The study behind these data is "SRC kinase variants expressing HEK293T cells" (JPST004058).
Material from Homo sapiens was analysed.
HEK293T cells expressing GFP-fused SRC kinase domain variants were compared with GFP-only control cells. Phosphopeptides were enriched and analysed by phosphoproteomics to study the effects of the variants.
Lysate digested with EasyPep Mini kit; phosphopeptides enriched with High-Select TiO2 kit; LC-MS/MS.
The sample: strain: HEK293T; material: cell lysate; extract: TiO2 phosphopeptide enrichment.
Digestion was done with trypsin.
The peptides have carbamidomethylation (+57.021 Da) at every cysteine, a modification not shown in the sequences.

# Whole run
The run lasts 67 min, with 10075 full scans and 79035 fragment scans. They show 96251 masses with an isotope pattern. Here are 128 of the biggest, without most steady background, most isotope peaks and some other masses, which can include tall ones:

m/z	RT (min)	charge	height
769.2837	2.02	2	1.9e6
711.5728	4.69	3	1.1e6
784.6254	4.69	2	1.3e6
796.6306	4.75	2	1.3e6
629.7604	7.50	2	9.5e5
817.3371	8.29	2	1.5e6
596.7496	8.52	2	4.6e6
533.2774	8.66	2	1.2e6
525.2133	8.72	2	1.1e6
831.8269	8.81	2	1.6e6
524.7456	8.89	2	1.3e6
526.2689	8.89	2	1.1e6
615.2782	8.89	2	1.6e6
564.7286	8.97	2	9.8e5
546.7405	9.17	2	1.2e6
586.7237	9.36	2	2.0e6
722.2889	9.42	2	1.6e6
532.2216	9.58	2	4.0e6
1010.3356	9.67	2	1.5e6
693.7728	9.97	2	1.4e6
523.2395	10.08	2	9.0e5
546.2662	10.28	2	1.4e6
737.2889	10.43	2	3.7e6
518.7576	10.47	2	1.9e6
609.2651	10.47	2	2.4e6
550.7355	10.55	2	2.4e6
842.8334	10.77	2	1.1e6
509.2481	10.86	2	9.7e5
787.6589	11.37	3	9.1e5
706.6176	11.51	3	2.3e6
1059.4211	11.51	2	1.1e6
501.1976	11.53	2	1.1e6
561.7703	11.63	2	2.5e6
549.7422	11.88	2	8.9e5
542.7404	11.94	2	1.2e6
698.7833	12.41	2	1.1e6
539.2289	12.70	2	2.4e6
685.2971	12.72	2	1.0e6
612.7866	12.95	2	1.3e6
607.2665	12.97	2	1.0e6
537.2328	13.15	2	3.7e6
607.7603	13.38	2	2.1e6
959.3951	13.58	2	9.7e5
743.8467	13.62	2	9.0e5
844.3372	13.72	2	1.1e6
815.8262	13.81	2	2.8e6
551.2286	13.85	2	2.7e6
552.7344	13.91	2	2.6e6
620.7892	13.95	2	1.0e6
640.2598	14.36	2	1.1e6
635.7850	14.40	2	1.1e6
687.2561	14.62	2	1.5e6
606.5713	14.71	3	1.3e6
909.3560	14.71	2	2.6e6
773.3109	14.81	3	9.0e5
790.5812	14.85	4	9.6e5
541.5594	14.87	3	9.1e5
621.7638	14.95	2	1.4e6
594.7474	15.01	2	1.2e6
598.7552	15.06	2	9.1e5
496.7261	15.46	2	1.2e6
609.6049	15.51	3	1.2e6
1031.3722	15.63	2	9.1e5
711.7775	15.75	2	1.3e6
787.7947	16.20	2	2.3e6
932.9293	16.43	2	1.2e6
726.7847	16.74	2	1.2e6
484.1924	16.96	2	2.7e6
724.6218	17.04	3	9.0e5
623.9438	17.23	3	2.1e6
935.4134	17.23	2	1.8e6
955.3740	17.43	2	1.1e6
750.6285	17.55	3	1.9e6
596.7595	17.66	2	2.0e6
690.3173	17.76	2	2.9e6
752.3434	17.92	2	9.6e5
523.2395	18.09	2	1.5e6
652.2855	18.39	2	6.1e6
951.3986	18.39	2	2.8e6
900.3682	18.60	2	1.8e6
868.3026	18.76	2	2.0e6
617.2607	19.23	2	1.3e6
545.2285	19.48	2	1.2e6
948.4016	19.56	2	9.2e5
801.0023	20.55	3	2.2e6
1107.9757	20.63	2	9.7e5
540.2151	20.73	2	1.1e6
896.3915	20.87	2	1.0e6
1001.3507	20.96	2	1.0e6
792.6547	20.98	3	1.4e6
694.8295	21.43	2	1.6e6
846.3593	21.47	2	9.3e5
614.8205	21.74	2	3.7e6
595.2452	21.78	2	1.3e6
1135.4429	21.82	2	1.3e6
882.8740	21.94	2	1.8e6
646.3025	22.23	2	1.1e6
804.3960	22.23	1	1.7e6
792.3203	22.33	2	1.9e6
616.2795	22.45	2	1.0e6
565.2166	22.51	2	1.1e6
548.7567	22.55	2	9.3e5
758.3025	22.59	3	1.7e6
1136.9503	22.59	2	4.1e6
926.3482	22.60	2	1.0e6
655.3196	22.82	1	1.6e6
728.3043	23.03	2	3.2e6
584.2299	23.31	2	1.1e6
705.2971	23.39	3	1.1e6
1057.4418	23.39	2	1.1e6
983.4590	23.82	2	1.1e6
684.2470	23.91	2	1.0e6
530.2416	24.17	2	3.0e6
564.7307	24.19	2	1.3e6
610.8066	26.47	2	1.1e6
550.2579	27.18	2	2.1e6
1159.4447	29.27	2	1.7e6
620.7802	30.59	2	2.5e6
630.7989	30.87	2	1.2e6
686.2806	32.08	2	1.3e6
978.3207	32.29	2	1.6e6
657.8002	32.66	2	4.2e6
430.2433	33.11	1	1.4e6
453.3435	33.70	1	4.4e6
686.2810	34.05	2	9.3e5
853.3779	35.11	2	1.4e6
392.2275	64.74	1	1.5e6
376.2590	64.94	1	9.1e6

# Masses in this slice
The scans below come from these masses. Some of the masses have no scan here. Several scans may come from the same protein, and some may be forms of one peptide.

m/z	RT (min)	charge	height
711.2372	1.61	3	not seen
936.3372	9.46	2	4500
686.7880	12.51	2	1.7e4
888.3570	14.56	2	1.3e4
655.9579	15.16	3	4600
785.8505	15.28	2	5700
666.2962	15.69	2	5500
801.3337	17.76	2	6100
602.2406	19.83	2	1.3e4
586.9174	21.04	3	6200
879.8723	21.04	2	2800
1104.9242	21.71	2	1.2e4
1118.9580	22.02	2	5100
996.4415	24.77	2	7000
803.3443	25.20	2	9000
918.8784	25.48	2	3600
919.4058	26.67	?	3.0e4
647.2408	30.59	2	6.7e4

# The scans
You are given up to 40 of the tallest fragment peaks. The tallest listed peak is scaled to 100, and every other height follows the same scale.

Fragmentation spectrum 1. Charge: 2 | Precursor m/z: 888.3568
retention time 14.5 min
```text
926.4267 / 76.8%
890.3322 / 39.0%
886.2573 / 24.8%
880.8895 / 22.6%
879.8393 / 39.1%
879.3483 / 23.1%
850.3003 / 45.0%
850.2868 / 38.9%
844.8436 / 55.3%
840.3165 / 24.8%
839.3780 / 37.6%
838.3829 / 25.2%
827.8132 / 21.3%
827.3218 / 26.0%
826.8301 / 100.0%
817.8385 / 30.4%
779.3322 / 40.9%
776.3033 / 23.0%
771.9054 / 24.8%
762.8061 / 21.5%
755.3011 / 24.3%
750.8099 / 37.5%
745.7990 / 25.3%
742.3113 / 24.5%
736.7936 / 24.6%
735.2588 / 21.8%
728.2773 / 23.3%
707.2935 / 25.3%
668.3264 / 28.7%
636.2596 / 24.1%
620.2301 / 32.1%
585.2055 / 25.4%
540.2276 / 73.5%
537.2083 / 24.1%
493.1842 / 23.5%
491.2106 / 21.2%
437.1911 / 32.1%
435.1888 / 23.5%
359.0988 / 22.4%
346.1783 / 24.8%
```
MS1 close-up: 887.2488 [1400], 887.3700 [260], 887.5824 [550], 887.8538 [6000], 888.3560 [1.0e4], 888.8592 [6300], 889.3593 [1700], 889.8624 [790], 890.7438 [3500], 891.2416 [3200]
Putative IDs:
1) SMGSQEDDSGNKPSSYS (prob. 0.99)
Source protein: COP9 signalosome complex subunit 3 (COPS3, Q9UNS2)
Identified fragments: y5 540.2276, y6 +K 668.3264, y8 +GN 839.3780, y9 +S 926.4267, y13(2+) 707.2935, y14(2+) +S 750.8099, y15(2+) +G 779.3322, y16(2+) +M 844.8436, b6 620.2301, b7 +D 735.2588, b8 +D 850.2868, b15-17(2+) 745.7990, b16-18(2+) 826.8301, b16-17(2+) 827.3218, prec-18(2+) 879.3483, prec-17(2+) 879.8393, internal-PSSY 435.1888

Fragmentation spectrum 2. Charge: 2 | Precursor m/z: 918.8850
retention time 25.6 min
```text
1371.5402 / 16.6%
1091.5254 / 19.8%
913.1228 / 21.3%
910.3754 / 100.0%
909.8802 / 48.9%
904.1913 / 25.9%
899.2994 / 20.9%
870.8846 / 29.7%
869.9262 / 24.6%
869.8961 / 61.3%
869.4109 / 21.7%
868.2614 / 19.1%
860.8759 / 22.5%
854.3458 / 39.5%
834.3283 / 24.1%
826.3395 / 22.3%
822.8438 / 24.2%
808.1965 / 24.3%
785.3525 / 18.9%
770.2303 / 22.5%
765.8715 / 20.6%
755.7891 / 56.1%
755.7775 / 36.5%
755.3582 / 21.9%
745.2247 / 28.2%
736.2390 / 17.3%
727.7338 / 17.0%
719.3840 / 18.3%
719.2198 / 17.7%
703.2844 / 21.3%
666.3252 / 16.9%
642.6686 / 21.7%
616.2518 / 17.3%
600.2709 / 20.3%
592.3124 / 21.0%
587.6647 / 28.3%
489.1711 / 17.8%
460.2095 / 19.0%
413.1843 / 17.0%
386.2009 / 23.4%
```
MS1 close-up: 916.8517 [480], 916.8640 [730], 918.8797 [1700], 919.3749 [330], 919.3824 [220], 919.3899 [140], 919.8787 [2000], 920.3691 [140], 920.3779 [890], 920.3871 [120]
Putative IDs:
1) GLSQMTTS[Phospho]ADTDVDTSK (prob. 0.20)
2) GLSQMT[Phospho]TSADTDVDTSK (prob. 0.10)
3) GLSQMTT[Phospho]SADTDVDTSK (prob. 0.10)
4) GLSQMTTSADTDVDTS[Phospho]K (prob. 0.10)
5) none of these (prob. 0.50)
Same sequence; the site is what is uncertain.
Source protein: Beta-adducin (ADD2, P35612), if the peptide is right
Identified fragments, assuming the first: b4 386.2009, b6-18 600.2709, prec-98(2+) 869.8961, prec-18(2+) 909.8802, prec-17(2+) 910.3754

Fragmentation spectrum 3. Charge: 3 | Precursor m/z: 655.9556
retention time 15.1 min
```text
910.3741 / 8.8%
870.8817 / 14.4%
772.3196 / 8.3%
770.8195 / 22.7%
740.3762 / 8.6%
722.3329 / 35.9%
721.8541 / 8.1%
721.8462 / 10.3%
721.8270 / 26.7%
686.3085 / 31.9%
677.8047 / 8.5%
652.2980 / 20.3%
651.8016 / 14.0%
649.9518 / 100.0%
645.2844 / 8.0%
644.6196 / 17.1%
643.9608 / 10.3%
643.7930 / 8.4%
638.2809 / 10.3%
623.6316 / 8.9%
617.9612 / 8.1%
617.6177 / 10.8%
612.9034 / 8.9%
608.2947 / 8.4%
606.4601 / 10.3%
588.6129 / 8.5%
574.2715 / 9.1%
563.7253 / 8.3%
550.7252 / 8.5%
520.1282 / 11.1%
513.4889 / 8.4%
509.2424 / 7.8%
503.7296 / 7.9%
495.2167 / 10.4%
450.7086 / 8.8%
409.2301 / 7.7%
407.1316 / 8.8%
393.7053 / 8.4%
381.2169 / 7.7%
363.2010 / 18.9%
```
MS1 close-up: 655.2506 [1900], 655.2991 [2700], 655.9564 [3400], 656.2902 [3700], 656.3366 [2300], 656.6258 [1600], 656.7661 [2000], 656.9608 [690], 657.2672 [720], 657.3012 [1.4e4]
Putative IDs:
1) QPTVAS[Phospho]PAESDEENRQK (prob. 0.90)
Source protein: DNA-binding protein SATB1 (SATB1, Q01826)
Identified fragments: y11(2+) 651.8016, y13(2+) +AS[Phospho] 770.8195, y15(2+) +TV 870.8817, b16(2+) 910.3741, y7-18(2+) 450.7086, y12-98(2+) 686.3085, y13-98(2+) 721.8270, prec-18(3+) 649.9518, internal-AS[Phospho]PA 407.1316, y11(2+)+i 652.2980, y13-98(2+)+i 722.3329

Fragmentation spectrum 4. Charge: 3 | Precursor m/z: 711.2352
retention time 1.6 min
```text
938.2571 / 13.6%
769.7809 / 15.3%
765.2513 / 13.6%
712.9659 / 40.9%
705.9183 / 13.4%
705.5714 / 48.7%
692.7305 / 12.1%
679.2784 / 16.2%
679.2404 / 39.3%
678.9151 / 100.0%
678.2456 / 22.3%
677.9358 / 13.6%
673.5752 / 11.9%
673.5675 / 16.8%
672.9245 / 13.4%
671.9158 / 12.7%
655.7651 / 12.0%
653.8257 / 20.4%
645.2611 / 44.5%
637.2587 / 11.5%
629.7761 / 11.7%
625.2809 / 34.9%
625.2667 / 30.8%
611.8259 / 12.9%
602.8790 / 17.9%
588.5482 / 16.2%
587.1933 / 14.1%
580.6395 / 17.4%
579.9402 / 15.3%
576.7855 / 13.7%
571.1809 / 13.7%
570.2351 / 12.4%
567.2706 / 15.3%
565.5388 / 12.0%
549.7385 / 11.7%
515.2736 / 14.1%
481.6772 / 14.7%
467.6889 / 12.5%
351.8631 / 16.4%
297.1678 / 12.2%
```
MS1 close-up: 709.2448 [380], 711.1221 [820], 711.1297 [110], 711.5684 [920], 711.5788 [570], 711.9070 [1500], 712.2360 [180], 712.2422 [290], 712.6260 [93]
Putative IDs: not identified

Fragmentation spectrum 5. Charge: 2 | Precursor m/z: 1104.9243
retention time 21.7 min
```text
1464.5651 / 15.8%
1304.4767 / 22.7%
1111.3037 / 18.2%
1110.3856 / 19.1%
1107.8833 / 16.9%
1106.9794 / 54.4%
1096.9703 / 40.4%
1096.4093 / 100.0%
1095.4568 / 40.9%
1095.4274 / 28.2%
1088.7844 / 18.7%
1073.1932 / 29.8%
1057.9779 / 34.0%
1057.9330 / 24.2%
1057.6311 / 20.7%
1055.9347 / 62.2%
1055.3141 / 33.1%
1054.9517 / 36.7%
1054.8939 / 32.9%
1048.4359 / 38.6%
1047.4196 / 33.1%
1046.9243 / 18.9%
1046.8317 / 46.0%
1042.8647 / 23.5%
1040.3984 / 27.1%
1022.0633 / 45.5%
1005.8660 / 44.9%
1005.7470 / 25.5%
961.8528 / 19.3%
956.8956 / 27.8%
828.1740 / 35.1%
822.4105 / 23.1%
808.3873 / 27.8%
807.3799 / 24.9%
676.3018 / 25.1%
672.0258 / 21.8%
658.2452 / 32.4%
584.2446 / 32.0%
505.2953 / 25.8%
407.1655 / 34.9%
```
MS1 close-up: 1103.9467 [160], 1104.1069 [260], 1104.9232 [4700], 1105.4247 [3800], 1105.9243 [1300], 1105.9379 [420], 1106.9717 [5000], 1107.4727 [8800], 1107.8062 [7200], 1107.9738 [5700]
Putative IDs:
1) AQSNGSGNGSDS[Phospho]EMDTSSLER (prob. 0.40)
2) AQSNGSGNGS[Phospho]DSEMDTSSLER (prob. 0.10)
3) none of these (prob. 0.50)
Same sequence; the site is what is uncertain.
Source protein: Rho GTPase-activating protein 35 (ARHGAP35, Q9NRY4), if the peptide is right
Identified fragments, assuming the first: y7 807.3799, y18(2+) 961.8528, b7-18 584.2446, b14-98 1304.4767, prec-98(2+) 1055.9347, prec-17(2+) 1096.4093

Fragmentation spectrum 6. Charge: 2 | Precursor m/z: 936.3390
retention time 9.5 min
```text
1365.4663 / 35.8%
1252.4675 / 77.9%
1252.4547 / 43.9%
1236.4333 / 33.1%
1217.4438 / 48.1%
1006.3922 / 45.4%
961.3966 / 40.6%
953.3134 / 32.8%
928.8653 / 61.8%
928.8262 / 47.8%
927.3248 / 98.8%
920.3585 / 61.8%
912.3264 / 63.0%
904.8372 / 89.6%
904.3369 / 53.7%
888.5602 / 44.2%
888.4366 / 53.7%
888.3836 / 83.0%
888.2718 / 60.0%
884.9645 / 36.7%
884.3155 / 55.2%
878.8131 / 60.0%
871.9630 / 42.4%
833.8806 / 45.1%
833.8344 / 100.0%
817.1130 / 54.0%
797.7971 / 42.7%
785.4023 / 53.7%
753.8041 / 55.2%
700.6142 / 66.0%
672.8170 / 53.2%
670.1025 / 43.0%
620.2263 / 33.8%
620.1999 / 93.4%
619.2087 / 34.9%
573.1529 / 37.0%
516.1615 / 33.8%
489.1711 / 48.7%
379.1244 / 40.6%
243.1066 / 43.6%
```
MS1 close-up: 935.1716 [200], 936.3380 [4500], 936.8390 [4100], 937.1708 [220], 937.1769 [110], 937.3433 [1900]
Putative IDs:
1) SM[Oxidation]GSQEDDSGNKPSSY[Phospho]S (prob. 0.85)
2) none of these (prob. 0.15)
Source protein: COP9 signalosome complex subunit 3 (COPS3, Q9UNS2)
Identified fragments: y5 620.1999, y9 1006.3922, y11 +DD 1236.4333, y12 +E 1365.4663, b4 379.1244, b9 953.3134, b12 +GNK 1252.4675, y16-17(2+) 884.3155, b5-18 489.1711, b6-17 619.2087, prec-64(2+) 904.3369, prec-18(2+) 927.3248, prec-64(2+)+i 904.8372

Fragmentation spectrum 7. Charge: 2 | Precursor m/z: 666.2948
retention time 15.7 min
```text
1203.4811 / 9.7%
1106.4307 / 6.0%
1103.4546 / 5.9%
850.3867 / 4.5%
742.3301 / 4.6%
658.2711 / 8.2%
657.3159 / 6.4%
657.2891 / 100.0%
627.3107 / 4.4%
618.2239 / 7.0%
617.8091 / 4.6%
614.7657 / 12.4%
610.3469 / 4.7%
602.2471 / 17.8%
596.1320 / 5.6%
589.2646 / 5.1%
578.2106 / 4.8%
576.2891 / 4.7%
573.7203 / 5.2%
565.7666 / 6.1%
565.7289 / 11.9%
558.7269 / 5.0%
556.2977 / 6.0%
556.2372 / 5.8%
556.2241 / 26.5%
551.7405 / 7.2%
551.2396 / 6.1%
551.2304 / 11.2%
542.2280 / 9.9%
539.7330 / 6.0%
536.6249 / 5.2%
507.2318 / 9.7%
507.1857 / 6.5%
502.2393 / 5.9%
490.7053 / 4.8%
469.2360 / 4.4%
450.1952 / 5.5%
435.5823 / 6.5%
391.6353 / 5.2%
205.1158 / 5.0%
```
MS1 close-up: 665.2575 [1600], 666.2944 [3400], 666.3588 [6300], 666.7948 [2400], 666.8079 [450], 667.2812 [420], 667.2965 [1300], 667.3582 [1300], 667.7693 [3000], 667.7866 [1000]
Putative IDs:
1) KPSY[Phospho]AEICQR (prob. 0.90)
Source protein: La-related protein 4B (LARP4B, Q92615)
Identified fragments: y4 576.2891, y8 1106.4307, y9 +P 1203.4811, y9(2+) 602.2471, b4 556.2241, prec-18(2+) 657.2891

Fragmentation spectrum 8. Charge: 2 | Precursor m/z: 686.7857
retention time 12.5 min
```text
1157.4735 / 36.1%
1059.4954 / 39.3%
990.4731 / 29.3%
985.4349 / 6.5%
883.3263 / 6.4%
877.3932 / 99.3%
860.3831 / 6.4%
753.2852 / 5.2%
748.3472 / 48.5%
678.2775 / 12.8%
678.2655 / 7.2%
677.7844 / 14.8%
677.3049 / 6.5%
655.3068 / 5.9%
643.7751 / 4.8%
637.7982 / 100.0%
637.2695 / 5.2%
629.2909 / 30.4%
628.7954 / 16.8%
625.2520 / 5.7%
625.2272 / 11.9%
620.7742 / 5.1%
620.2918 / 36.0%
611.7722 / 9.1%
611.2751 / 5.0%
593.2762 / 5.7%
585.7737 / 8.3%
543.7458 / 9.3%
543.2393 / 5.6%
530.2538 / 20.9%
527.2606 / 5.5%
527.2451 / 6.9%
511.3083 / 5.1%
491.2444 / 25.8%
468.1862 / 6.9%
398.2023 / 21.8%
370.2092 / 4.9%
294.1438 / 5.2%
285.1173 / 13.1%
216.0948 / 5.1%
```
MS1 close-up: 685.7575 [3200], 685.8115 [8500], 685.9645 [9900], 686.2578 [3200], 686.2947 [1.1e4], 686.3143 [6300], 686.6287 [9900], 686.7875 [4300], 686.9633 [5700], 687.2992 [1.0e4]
Putative IDs:
1) SQS[Phospho]IEQESQEK (prob. 0.99)
Source protein: Pre-mRNA-splicing factor 38B (PRPF38B, Q5VTL8)
Identified fragments: y4 491.2444, y5 +E 620.2918, y6 +Q 748.3472, y7 +E 877.3932, y8 +I 990.4731, y9 +S[Phospho] 1157.4735, b2 +SQ 216.0948, b5 +S[Phospho]IE 625.2272, b6 +Q 753.2852, y9-98 1059.4954, y9-98(2+) 530.2538, b3-98 285.1173, b4-98 398.2023, b5-98 527.2451, b6-98 655.3068, prec-98(2+) 637.7982, prec-18(2+) 677.7844, prec-17(2+) 678.2775

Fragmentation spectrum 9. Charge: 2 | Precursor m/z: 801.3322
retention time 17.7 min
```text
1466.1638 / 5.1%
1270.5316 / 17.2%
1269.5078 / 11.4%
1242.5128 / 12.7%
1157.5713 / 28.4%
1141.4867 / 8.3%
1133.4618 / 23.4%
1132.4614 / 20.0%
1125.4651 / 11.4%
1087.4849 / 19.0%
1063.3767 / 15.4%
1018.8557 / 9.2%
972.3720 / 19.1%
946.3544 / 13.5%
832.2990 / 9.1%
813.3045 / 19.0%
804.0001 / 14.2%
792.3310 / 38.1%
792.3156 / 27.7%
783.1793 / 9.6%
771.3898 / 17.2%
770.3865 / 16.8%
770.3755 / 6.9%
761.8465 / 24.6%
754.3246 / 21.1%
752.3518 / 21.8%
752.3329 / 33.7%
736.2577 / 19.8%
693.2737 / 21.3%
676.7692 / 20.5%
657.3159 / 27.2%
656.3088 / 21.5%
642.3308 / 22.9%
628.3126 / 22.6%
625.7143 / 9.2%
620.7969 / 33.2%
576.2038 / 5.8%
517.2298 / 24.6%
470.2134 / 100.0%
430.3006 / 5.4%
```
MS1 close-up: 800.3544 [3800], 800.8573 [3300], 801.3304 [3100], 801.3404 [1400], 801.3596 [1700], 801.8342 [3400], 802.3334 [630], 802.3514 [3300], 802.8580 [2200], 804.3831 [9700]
Putative IDs:
1) FANHSVNPNCY[Phospho]AK (prob. 0.90)
Source protein: Histone-lysine N-methyltransferase EZH2 (EZH2, Q15910) (or a close relative)
Identified fragments: y6 832.2990, y7 +N 946.3544, y9 +SV 1132.4614, y10 +H 1269.5078, b4 470.2134, b6 +SV 656.3088, b10 1141.4867, prec-98(2+) 752.3518, prec-18(2+) 792.3310, y9+i 1133.4618

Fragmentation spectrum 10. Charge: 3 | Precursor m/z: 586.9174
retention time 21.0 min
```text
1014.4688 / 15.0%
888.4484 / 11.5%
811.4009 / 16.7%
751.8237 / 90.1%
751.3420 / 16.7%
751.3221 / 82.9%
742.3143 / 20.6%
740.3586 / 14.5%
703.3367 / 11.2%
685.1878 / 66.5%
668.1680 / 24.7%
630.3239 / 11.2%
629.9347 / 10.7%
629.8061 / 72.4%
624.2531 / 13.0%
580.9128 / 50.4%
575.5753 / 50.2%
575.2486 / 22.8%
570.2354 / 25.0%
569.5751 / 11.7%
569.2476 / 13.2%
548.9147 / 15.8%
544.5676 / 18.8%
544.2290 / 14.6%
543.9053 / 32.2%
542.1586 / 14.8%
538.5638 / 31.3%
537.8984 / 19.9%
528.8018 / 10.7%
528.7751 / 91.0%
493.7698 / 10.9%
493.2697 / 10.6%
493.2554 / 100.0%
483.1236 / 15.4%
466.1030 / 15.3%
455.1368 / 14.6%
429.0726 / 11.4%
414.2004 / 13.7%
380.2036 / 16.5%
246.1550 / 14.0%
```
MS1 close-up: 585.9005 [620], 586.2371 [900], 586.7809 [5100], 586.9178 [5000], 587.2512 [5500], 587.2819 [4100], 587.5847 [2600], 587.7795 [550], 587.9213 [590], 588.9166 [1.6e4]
Putative IDs:
1) EQY[Phospho]SDAPEEIRDAR (prob. 0.99)
Source protein: Neuroguidin (NGDN, Q8NEJ9)
Identified fragments: y2 +AR 246.1550, y6(2+) 380.2036, y7 +E 888.4484, y8(2+) +P 493.2554, y9(2+) +A 528.7751, y11(2+) +SD 629.8061, y12(2+) +Y[Phospho] 751.3221, y12-18(2+) 742.3143, b3-18 483.1236, b5-18 685.1878, prec-18(3+) 580.9128, internal-PEEIRD 740.3586, y12(2+)+i 751.8237

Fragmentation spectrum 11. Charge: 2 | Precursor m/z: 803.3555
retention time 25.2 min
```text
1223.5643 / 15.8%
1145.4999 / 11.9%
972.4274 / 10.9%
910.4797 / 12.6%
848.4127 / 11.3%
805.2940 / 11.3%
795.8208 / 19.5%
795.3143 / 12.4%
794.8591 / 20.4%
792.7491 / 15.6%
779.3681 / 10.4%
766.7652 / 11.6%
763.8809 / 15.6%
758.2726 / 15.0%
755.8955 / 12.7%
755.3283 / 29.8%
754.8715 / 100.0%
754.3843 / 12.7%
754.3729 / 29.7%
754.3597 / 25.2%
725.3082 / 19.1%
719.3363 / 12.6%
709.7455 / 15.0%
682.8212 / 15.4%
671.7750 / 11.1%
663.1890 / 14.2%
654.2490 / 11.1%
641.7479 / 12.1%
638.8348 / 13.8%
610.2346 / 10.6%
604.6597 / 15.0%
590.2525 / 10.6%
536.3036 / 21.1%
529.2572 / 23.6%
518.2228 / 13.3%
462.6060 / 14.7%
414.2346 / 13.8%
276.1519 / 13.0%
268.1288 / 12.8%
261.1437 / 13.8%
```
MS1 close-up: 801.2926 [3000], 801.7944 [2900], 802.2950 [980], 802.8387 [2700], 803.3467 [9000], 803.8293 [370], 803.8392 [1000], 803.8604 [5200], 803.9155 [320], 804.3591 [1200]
Putative IDs:
1) VGKEDS[Phospho]SSAEFLEK (prob. 0.30)
2) VGKEDSS[Phospho]SAEFLEK (prob. 0.30)
3) VGKEDSSS[Phospho]AEFLEK (prob. 0.25)
Same sequence; the site is what is uncertain.
Source protein: Sorting nexin-1 (SNX1, Q13596)
Identified fragments, assuming the first: y2 +EK 276.1519, y4 +FL 536.3036, y12(2+) 725.3082, b4 414.2346, b5 +D 529.2572, y11-98 1223.5643, b10-98 972.4274, prec-98(2+) 754.3729

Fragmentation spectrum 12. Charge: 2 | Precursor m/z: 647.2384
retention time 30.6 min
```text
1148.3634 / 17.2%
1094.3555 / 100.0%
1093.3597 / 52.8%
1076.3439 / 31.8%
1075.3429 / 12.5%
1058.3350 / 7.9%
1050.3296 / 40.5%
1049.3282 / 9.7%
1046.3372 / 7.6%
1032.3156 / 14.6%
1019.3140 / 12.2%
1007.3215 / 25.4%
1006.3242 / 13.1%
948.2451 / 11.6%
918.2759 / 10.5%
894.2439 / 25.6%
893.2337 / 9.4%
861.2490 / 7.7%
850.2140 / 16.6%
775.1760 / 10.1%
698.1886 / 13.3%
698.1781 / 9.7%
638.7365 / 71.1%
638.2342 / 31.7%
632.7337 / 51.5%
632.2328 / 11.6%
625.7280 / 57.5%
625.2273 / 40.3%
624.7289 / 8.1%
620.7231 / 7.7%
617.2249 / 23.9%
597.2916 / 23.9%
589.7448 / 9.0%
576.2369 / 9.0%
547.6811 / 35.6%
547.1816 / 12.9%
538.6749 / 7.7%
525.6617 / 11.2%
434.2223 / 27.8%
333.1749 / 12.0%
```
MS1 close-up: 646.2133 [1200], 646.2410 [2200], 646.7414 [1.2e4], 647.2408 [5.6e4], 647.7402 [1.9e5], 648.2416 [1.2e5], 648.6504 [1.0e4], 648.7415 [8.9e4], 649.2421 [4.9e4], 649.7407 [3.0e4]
Putative IDs:
1) LSSSSDCS[Phospho]ENK (prob. 0.20)
2) LSSSS[Phospho]DCSENK (prob. 0.15)
3) LSSS[Phospho]SDCSENK (prob. 0.05)
4) none of these (prob. 0.60)
Same sequence; the site is what is uncertain.
Source protein: MSL complex subunit 3 (MSL3, Q8N5Y2), if the peptide is right
Identified fragments, assuming the first: y8 1006.3242, y9 +S 1093.3597, y9(2+) 547.1816, y9-18 1075.3429, y9-17 1076.3439, y9-17(2+) 538.6749, prec-18(2+) 638.2342

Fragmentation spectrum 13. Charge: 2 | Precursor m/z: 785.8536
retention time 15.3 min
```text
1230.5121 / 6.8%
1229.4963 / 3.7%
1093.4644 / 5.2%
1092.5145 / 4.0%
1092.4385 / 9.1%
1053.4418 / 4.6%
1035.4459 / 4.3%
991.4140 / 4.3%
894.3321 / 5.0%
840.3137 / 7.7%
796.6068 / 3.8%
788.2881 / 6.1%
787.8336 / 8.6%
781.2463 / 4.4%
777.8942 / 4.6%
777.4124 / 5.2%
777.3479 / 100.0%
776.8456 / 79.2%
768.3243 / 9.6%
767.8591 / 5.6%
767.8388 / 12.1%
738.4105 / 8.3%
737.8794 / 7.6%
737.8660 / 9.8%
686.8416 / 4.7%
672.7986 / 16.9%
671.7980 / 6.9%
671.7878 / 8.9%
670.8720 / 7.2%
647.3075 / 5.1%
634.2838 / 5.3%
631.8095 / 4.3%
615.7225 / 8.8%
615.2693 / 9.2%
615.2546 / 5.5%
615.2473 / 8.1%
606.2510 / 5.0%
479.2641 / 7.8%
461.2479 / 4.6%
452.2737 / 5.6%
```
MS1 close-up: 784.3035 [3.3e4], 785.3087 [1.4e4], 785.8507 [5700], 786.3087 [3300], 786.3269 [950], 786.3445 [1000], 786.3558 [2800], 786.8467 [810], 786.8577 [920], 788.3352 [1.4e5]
Putative IDs:
1) EVLHTTY[Phospho]QSQER (prob. 0.75)
2) EVLHT[Phospho]TYQSQER (prob. 0.05)
3) none of these (prob. 0.20)
Same sequence; the site is what is uncertain.
Source protein: Nuclear prelamin A recognition factor (NARF, Q9UHQ1)
Identified fragments, assuming the first: y5 647.3075, y8 +TTY[Phospho] 1092.4385, y9 +H 1229.4963, y9(2+) 615.2546, y10(2+) +L 671.7980, b4 479.2641, b10(2+) 634.2838, y9-18(2+) 606.2510, b4-18 461.2479, prec-18(2+) 776.8456, prec-17(2+) 777.3479

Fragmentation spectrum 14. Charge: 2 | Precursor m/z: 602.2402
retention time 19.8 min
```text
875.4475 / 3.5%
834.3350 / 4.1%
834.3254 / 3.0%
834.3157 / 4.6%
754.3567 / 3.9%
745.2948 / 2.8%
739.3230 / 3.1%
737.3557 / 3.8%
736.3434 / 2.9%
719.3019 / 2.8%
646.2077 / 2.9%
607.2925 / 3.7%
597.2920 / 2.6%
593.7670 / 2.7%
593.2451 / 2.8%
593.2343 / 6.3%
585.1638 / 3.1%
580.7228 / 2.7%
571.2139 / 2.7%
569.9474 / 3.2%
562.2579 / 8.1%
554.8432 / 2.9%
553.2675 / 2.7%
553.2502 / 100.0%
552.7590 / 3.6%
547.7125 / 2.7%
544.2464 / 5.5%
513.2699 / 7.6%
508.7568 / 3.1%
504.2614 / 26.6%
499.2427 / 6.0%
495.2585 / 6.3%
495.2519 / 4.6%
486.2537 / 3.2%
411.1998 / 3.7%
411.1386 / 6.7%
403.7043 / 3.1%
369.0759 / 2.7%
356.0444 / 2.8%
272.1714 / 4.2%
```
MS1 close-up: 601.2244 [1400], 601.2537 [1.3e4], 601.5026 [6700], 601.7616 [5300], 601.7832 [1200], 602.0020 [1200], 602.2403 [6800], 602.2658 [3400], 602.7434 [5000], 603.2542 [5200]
Putative IDs:
1) S[Phospho]RSWPAS[Phospho]PR (prob. 0.55)
2) SRS[Phospho]WPAS[Phospho]PR (prob. 0.35)
Same sequence; the site is what is uncertain.
Source protein: Prostate tumor-overexpressed gene 1 protein (PTOV1, Q86YD1)
Identified fragments, assuming the first: y2 +PR 272.1714, b3 +S[Phospho]RS 411.1386, b4-98 499.2427, b7-98 834.3254, prec-98(2+) 553.2502, prec-18(2+) 593.2343

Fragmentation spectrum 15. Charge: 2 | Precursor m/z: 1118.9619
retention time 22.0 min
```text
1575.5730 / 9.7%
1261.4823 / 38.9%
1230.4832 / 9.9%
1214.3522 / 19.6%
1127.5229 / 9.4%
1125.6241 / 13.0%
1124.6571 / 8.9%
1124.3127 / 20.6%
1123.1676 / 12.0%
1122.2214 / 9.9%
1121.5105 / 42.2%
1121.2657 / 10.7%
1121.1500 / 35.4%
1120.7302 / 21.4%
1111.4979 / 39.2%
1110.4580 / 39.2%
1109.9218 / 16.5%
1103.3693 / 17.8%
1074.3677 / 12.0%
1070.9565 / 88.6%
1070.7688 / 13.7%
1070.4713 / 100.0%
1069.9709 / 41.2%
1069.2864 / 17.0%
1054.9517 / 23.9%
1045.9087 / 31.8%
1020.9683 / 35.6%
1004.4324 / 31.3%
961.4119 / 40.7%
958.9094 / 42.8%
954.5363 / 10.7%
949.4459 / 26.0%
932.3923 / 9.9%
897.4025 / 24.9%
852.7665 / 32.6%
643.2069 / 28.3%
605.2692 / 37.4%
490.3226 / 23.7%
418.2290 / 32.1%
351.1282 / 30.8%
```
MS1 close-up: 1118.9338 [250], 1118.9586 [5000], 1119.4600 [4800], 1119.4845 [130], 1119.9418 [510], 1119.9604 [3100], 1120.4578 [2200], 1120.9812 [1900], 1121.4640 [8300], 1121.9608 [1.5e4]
Putative IDs:
1) T[Phospho]ESVTSGPMSPEGSPS[Phospho]KSPSK (prob. 0.15)
2) T[Phospho]ESVTSGPMSPEGS[Phospho]PSKSPSK (prob. 0.10)
3) none of these (prob. 0.75)
Same sequence; the site is what is uncertain.
Source protein: Beta-adducin (ADD2, P35612), if the peptide is right
Identified fragments, assuming the first: y4 418.2290, y8 897.4025, b20(2+) 1045.9087, prec-98(2+) 1069.9709, prec-17(2+) 1110.4580, prec-98(2+)+i 1070.4713

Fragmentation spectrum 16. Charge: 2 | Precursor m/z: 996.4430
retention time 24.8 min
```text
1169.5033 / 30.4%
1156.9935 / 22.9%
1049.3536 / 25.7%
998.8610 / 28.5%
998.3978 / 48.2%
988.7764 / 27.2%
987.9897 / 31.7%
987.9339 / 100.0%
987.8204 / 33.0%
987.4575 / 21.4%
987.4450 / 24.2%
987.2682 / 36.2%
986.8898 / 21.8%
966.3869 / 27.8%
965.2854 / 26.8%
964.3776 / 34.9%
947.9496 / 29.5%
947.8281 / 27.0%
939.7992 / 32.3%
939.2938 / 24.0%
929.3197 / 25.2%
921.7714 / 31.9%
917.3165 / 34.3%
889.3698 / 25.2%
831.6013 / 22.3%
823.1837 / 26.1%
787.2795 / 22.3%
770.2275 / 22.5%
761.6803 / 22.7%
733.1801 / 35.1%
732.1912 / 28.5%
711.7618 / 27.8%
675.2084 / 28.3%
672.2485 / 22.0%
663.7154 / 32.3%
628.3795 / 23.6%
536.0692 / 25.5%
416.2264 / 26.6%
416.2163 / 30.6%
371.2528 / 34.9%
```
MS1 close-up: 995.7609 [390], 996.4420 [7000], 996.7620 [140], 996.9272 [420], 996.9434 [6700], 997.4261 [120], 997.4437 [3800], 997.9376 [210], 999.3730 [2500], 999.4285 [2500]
Putative IDs:
1) ETEGADS[Phospho]PRPEDSGIVPR (prob. 0.55)
2) none of these (prob. 0.45)
Source protein: RNA-binding protein 20 (RBM20, Q5T481), if the peptide is right
Identified fragments: y6 628.3795, b7 770.2275, b7-98 672.2485, prec-18(2+) 987.4450, prec-17(2+) 987.9339

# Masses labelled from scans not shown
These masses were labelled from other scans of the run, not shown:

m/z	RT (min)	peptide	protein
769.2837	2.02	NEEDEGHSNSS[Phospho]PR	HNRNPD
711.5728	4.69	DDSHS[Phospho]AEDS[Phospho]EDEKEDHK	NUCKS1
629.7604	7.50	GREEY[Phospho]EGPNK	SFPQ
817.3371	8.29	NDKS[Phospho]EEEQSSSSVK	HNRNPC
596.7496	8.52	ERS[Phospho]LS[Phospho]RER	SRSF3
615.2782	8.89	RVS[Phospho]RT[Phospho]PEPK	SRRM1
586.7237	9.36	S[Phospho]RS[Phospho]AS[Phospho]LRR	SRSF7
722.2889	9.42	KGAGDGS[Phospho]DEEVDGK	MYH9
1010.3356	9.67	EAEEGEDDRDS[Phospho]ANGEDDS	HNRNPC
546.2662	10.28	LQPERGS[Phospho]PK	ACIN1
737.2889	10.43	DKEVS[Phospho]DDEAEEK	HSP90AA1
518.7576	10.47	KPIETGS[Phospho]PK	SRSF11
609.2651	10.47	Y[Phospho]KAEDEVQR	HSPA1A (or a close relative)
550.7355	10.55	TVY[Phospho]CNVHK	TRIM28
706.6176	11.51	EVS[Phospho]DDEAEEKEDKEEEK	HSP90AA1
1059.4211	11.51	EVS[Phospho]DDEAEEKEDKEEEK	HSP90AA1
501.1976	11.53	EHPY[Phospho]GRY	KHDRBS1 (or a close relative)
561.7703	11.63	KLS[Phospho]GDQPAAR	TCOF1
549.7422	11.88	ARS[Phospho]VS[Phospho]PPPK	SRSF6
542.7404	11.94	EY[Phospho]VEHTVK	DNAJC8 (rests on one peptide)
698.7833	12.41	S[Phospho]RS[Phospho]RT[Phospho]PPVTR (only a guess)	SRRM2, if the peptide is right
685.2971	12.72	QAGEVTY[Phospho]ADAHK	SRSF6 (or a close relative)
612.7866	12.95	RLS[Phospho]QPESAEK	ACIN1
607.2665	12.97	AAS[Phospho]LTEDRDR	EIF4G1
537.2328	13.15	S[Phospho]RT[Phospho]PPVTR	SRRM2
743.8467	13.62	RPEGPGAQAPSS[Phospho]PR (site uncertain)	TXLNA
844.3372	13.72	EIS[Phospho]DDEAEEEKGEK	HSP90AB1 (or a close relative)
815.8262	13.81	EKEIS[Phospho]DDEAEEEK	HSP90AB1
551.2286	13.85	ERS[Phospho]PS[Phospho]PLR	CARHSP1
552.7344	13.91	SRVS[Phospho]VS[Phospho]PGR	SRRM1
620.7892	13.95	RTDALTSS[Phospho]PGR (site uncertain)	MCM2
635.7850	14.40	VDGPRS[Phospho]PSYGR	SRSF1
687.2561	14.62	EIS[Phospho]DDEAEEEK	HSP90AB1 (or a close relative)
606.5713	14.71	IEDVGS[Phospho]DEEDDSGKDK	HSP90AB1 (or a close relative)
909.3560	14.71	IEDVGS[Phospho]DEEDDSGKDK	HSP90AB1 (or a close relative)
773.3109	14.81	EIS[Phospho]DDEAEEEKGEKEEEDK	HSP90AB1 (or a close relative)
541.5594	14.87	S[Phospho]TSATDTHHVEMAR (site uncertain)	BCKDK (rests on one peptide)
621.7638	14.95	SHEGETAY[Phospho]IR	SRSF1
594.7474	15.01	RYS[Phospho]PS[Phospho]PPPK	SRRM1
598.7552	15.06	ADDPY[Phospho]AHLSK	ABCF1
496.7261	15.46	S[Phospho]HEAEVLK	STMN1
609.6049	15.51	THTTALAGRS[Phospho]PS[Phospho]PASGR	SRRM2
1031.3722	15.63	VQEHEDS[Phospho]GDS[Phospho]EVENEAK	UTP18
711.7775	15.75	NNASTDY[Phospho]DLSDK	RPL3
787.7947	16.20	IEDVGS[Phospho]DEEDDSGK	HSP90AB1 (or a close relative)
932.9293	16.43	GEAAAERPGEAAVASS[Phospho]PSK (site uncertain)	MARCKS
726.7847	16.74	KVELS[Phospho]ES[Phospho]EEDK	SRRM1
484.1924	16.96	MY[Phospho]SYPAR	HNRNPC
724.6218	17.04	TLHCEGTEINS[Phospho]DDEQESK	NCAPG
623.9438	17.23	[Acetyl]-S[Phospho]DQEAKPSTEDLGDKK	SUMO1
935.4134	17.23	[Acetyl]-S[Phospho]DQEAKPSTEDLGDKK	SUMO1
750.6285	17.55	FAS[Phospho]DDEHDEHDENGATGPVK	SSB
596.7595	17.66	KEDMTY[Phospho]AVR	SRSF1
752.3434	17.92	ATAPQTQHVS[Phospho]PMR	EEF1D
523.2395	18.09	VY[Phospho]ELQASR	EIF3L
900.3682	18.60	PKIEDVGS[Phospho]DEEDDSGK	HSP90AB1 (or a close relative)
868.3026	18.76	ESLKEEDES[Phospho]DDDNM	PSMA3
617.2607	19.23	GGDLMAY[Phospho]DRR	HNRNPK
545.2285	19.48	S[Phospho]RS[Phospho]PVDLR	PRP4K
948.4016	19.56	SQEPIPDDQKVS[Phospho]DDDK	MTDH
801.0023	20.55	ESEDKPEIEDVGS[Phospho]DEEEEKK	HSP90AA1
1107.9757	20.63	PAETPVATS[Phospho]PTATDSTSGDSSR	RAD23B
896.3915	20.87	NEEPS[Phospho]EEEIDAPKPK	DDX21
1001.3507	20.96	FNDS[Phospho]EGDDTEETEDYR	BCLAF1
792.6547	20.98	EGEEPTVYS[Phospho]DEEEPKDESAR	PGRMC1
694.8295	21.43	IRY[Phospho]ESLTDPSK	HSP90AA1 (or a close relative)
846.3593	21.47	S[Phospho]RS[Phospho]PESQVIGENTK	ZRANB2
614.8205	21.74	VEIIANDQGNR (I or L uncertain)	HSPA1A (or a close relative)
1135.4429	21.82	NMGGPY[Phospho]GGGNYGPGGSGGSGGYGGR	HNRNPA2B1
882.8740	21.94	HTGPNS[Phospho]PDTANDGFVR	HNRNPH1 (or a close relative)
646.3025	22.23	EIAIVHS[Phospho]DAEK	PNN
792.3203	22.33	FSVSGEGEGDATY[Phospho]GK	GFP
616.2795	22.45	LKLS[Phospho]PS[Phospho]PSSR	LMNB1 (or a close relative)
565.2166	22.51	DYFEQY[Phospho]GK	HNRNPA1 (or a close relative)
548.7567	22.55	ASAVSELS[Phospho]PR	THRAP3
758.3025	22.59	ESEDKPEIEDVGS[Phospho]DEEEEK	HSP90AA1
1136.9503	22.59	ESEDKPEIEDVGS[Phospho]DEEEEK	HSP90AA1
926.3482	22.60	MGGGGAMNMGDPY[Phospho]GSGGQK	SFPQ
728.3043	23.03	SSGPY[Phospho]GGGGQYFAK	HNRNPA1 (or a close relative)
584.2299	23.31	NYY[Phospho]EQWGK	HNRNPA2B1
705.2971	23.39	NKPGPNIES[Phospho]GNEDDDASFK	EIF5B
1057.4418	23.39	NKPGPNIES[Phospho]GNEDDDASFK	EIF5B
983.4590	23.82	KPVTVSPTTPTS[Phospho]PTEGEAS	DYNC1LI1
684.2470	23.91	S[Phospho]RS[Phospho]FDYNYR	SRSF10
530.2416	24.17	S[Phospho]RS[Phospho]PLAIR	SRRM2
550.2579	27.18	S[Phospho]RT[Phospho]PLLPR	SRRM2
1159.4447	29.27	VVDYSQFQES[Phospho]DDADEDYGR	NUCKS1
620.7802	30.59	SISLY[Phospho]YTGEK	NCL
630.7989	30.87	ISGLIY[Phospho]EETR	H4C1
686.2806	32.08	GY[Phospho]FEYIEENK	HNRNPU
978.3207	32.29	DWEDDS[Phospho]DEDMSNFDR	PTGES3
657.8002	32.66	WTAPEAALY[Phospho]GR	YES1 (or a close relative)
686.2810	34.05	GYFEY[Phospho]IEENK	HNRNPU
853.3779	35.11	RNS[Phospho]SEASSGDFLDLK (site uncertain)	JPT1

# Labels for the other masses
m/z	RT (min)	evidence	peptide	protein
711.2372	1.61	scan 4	no label	-
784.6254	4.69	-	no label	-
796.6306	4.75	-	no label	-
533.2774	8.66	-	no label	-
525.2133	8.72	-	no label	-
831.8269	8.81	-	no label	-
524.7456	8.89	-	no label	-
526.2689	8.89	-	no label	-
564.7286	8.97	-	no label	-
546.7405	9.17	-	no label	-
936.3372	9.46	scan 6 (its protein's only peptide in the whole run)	SM[Oxidation]GSQEDDSGNKPSSY[Phospho]S	COPS3 (rests on one peptide)
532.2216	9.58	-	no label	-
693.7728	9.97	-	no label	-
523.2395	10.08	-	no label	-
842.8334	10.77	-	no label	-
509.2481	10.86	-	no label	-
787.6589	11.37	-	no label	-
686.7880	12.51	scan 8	SQS[Phospho]IEQESQEK	PRPF38B
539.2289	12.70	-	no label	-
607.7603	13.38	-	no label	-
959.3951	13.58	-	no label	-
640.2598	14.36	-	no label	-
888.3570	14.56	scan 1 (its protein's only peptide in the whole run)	SMGSQEDDSGNKPSSYS	COPS3 (rests on one peptide)
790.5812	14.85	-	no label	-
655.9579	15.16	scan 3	QPTVAS[Phospho]PAESDEENRQK	SATB1
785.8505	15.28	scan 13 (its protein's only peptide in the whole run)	EVLHTTY[Phospho]QSQER (site uncertain)	NARF (rests on one peptide)
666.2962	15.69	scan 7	KPSY[Phospho]AEICQR	LARP4B
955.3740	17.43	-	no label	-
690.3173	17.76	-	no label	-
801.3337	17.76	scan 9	FANHSVNPNCY[Phospho]AK	EZH2 (or a close relative)
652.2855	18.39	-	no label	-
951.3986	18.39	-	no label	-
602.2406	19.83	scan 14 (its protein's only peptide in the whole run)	S[Phospho]RSWPAS[Phospho]PR (site uncertain)	PTOV1 (rests on one peptide)
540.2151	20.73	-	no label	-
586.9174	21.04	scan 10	EQY[Phospho]SDAPEEIRDAR	NGDN
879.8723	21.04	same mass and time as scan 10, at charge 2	EQY[Phospho]SDAPEEIRDAR	NGDN
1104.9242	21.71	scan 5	AQSNGSGNGSDS[Phospho]EMDTSSLER (only a guess)	ARHGAP35, if the peptide is right
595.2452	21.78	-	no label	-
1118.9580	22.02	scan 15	T[Phospho]ESVTSGPMSPEGSPS[Phospho]KSPSK (only a guess)	ADD2, if the peptide is right
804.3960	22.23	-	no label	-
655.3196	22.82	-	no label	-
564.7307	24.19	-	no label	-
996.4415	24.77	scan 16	ETEGADS[Phospho]PRPEDSGIVPR (uncertain)	RBM20, if the peptide is right
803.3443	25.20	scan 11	VGKEDS[Phospho]SSAEFLEK (site uncertain)	SNX1
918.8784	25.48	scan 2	GLSQMTTS[Phospho]ADTDVDTSK (only a guess)	ADD2, if the peptide is right
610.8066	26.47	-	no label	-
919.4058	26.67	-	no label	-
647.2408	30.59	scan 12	LSSSSDCS[Phospho]ENK (only a guess)	MSL3, if the peptide is right
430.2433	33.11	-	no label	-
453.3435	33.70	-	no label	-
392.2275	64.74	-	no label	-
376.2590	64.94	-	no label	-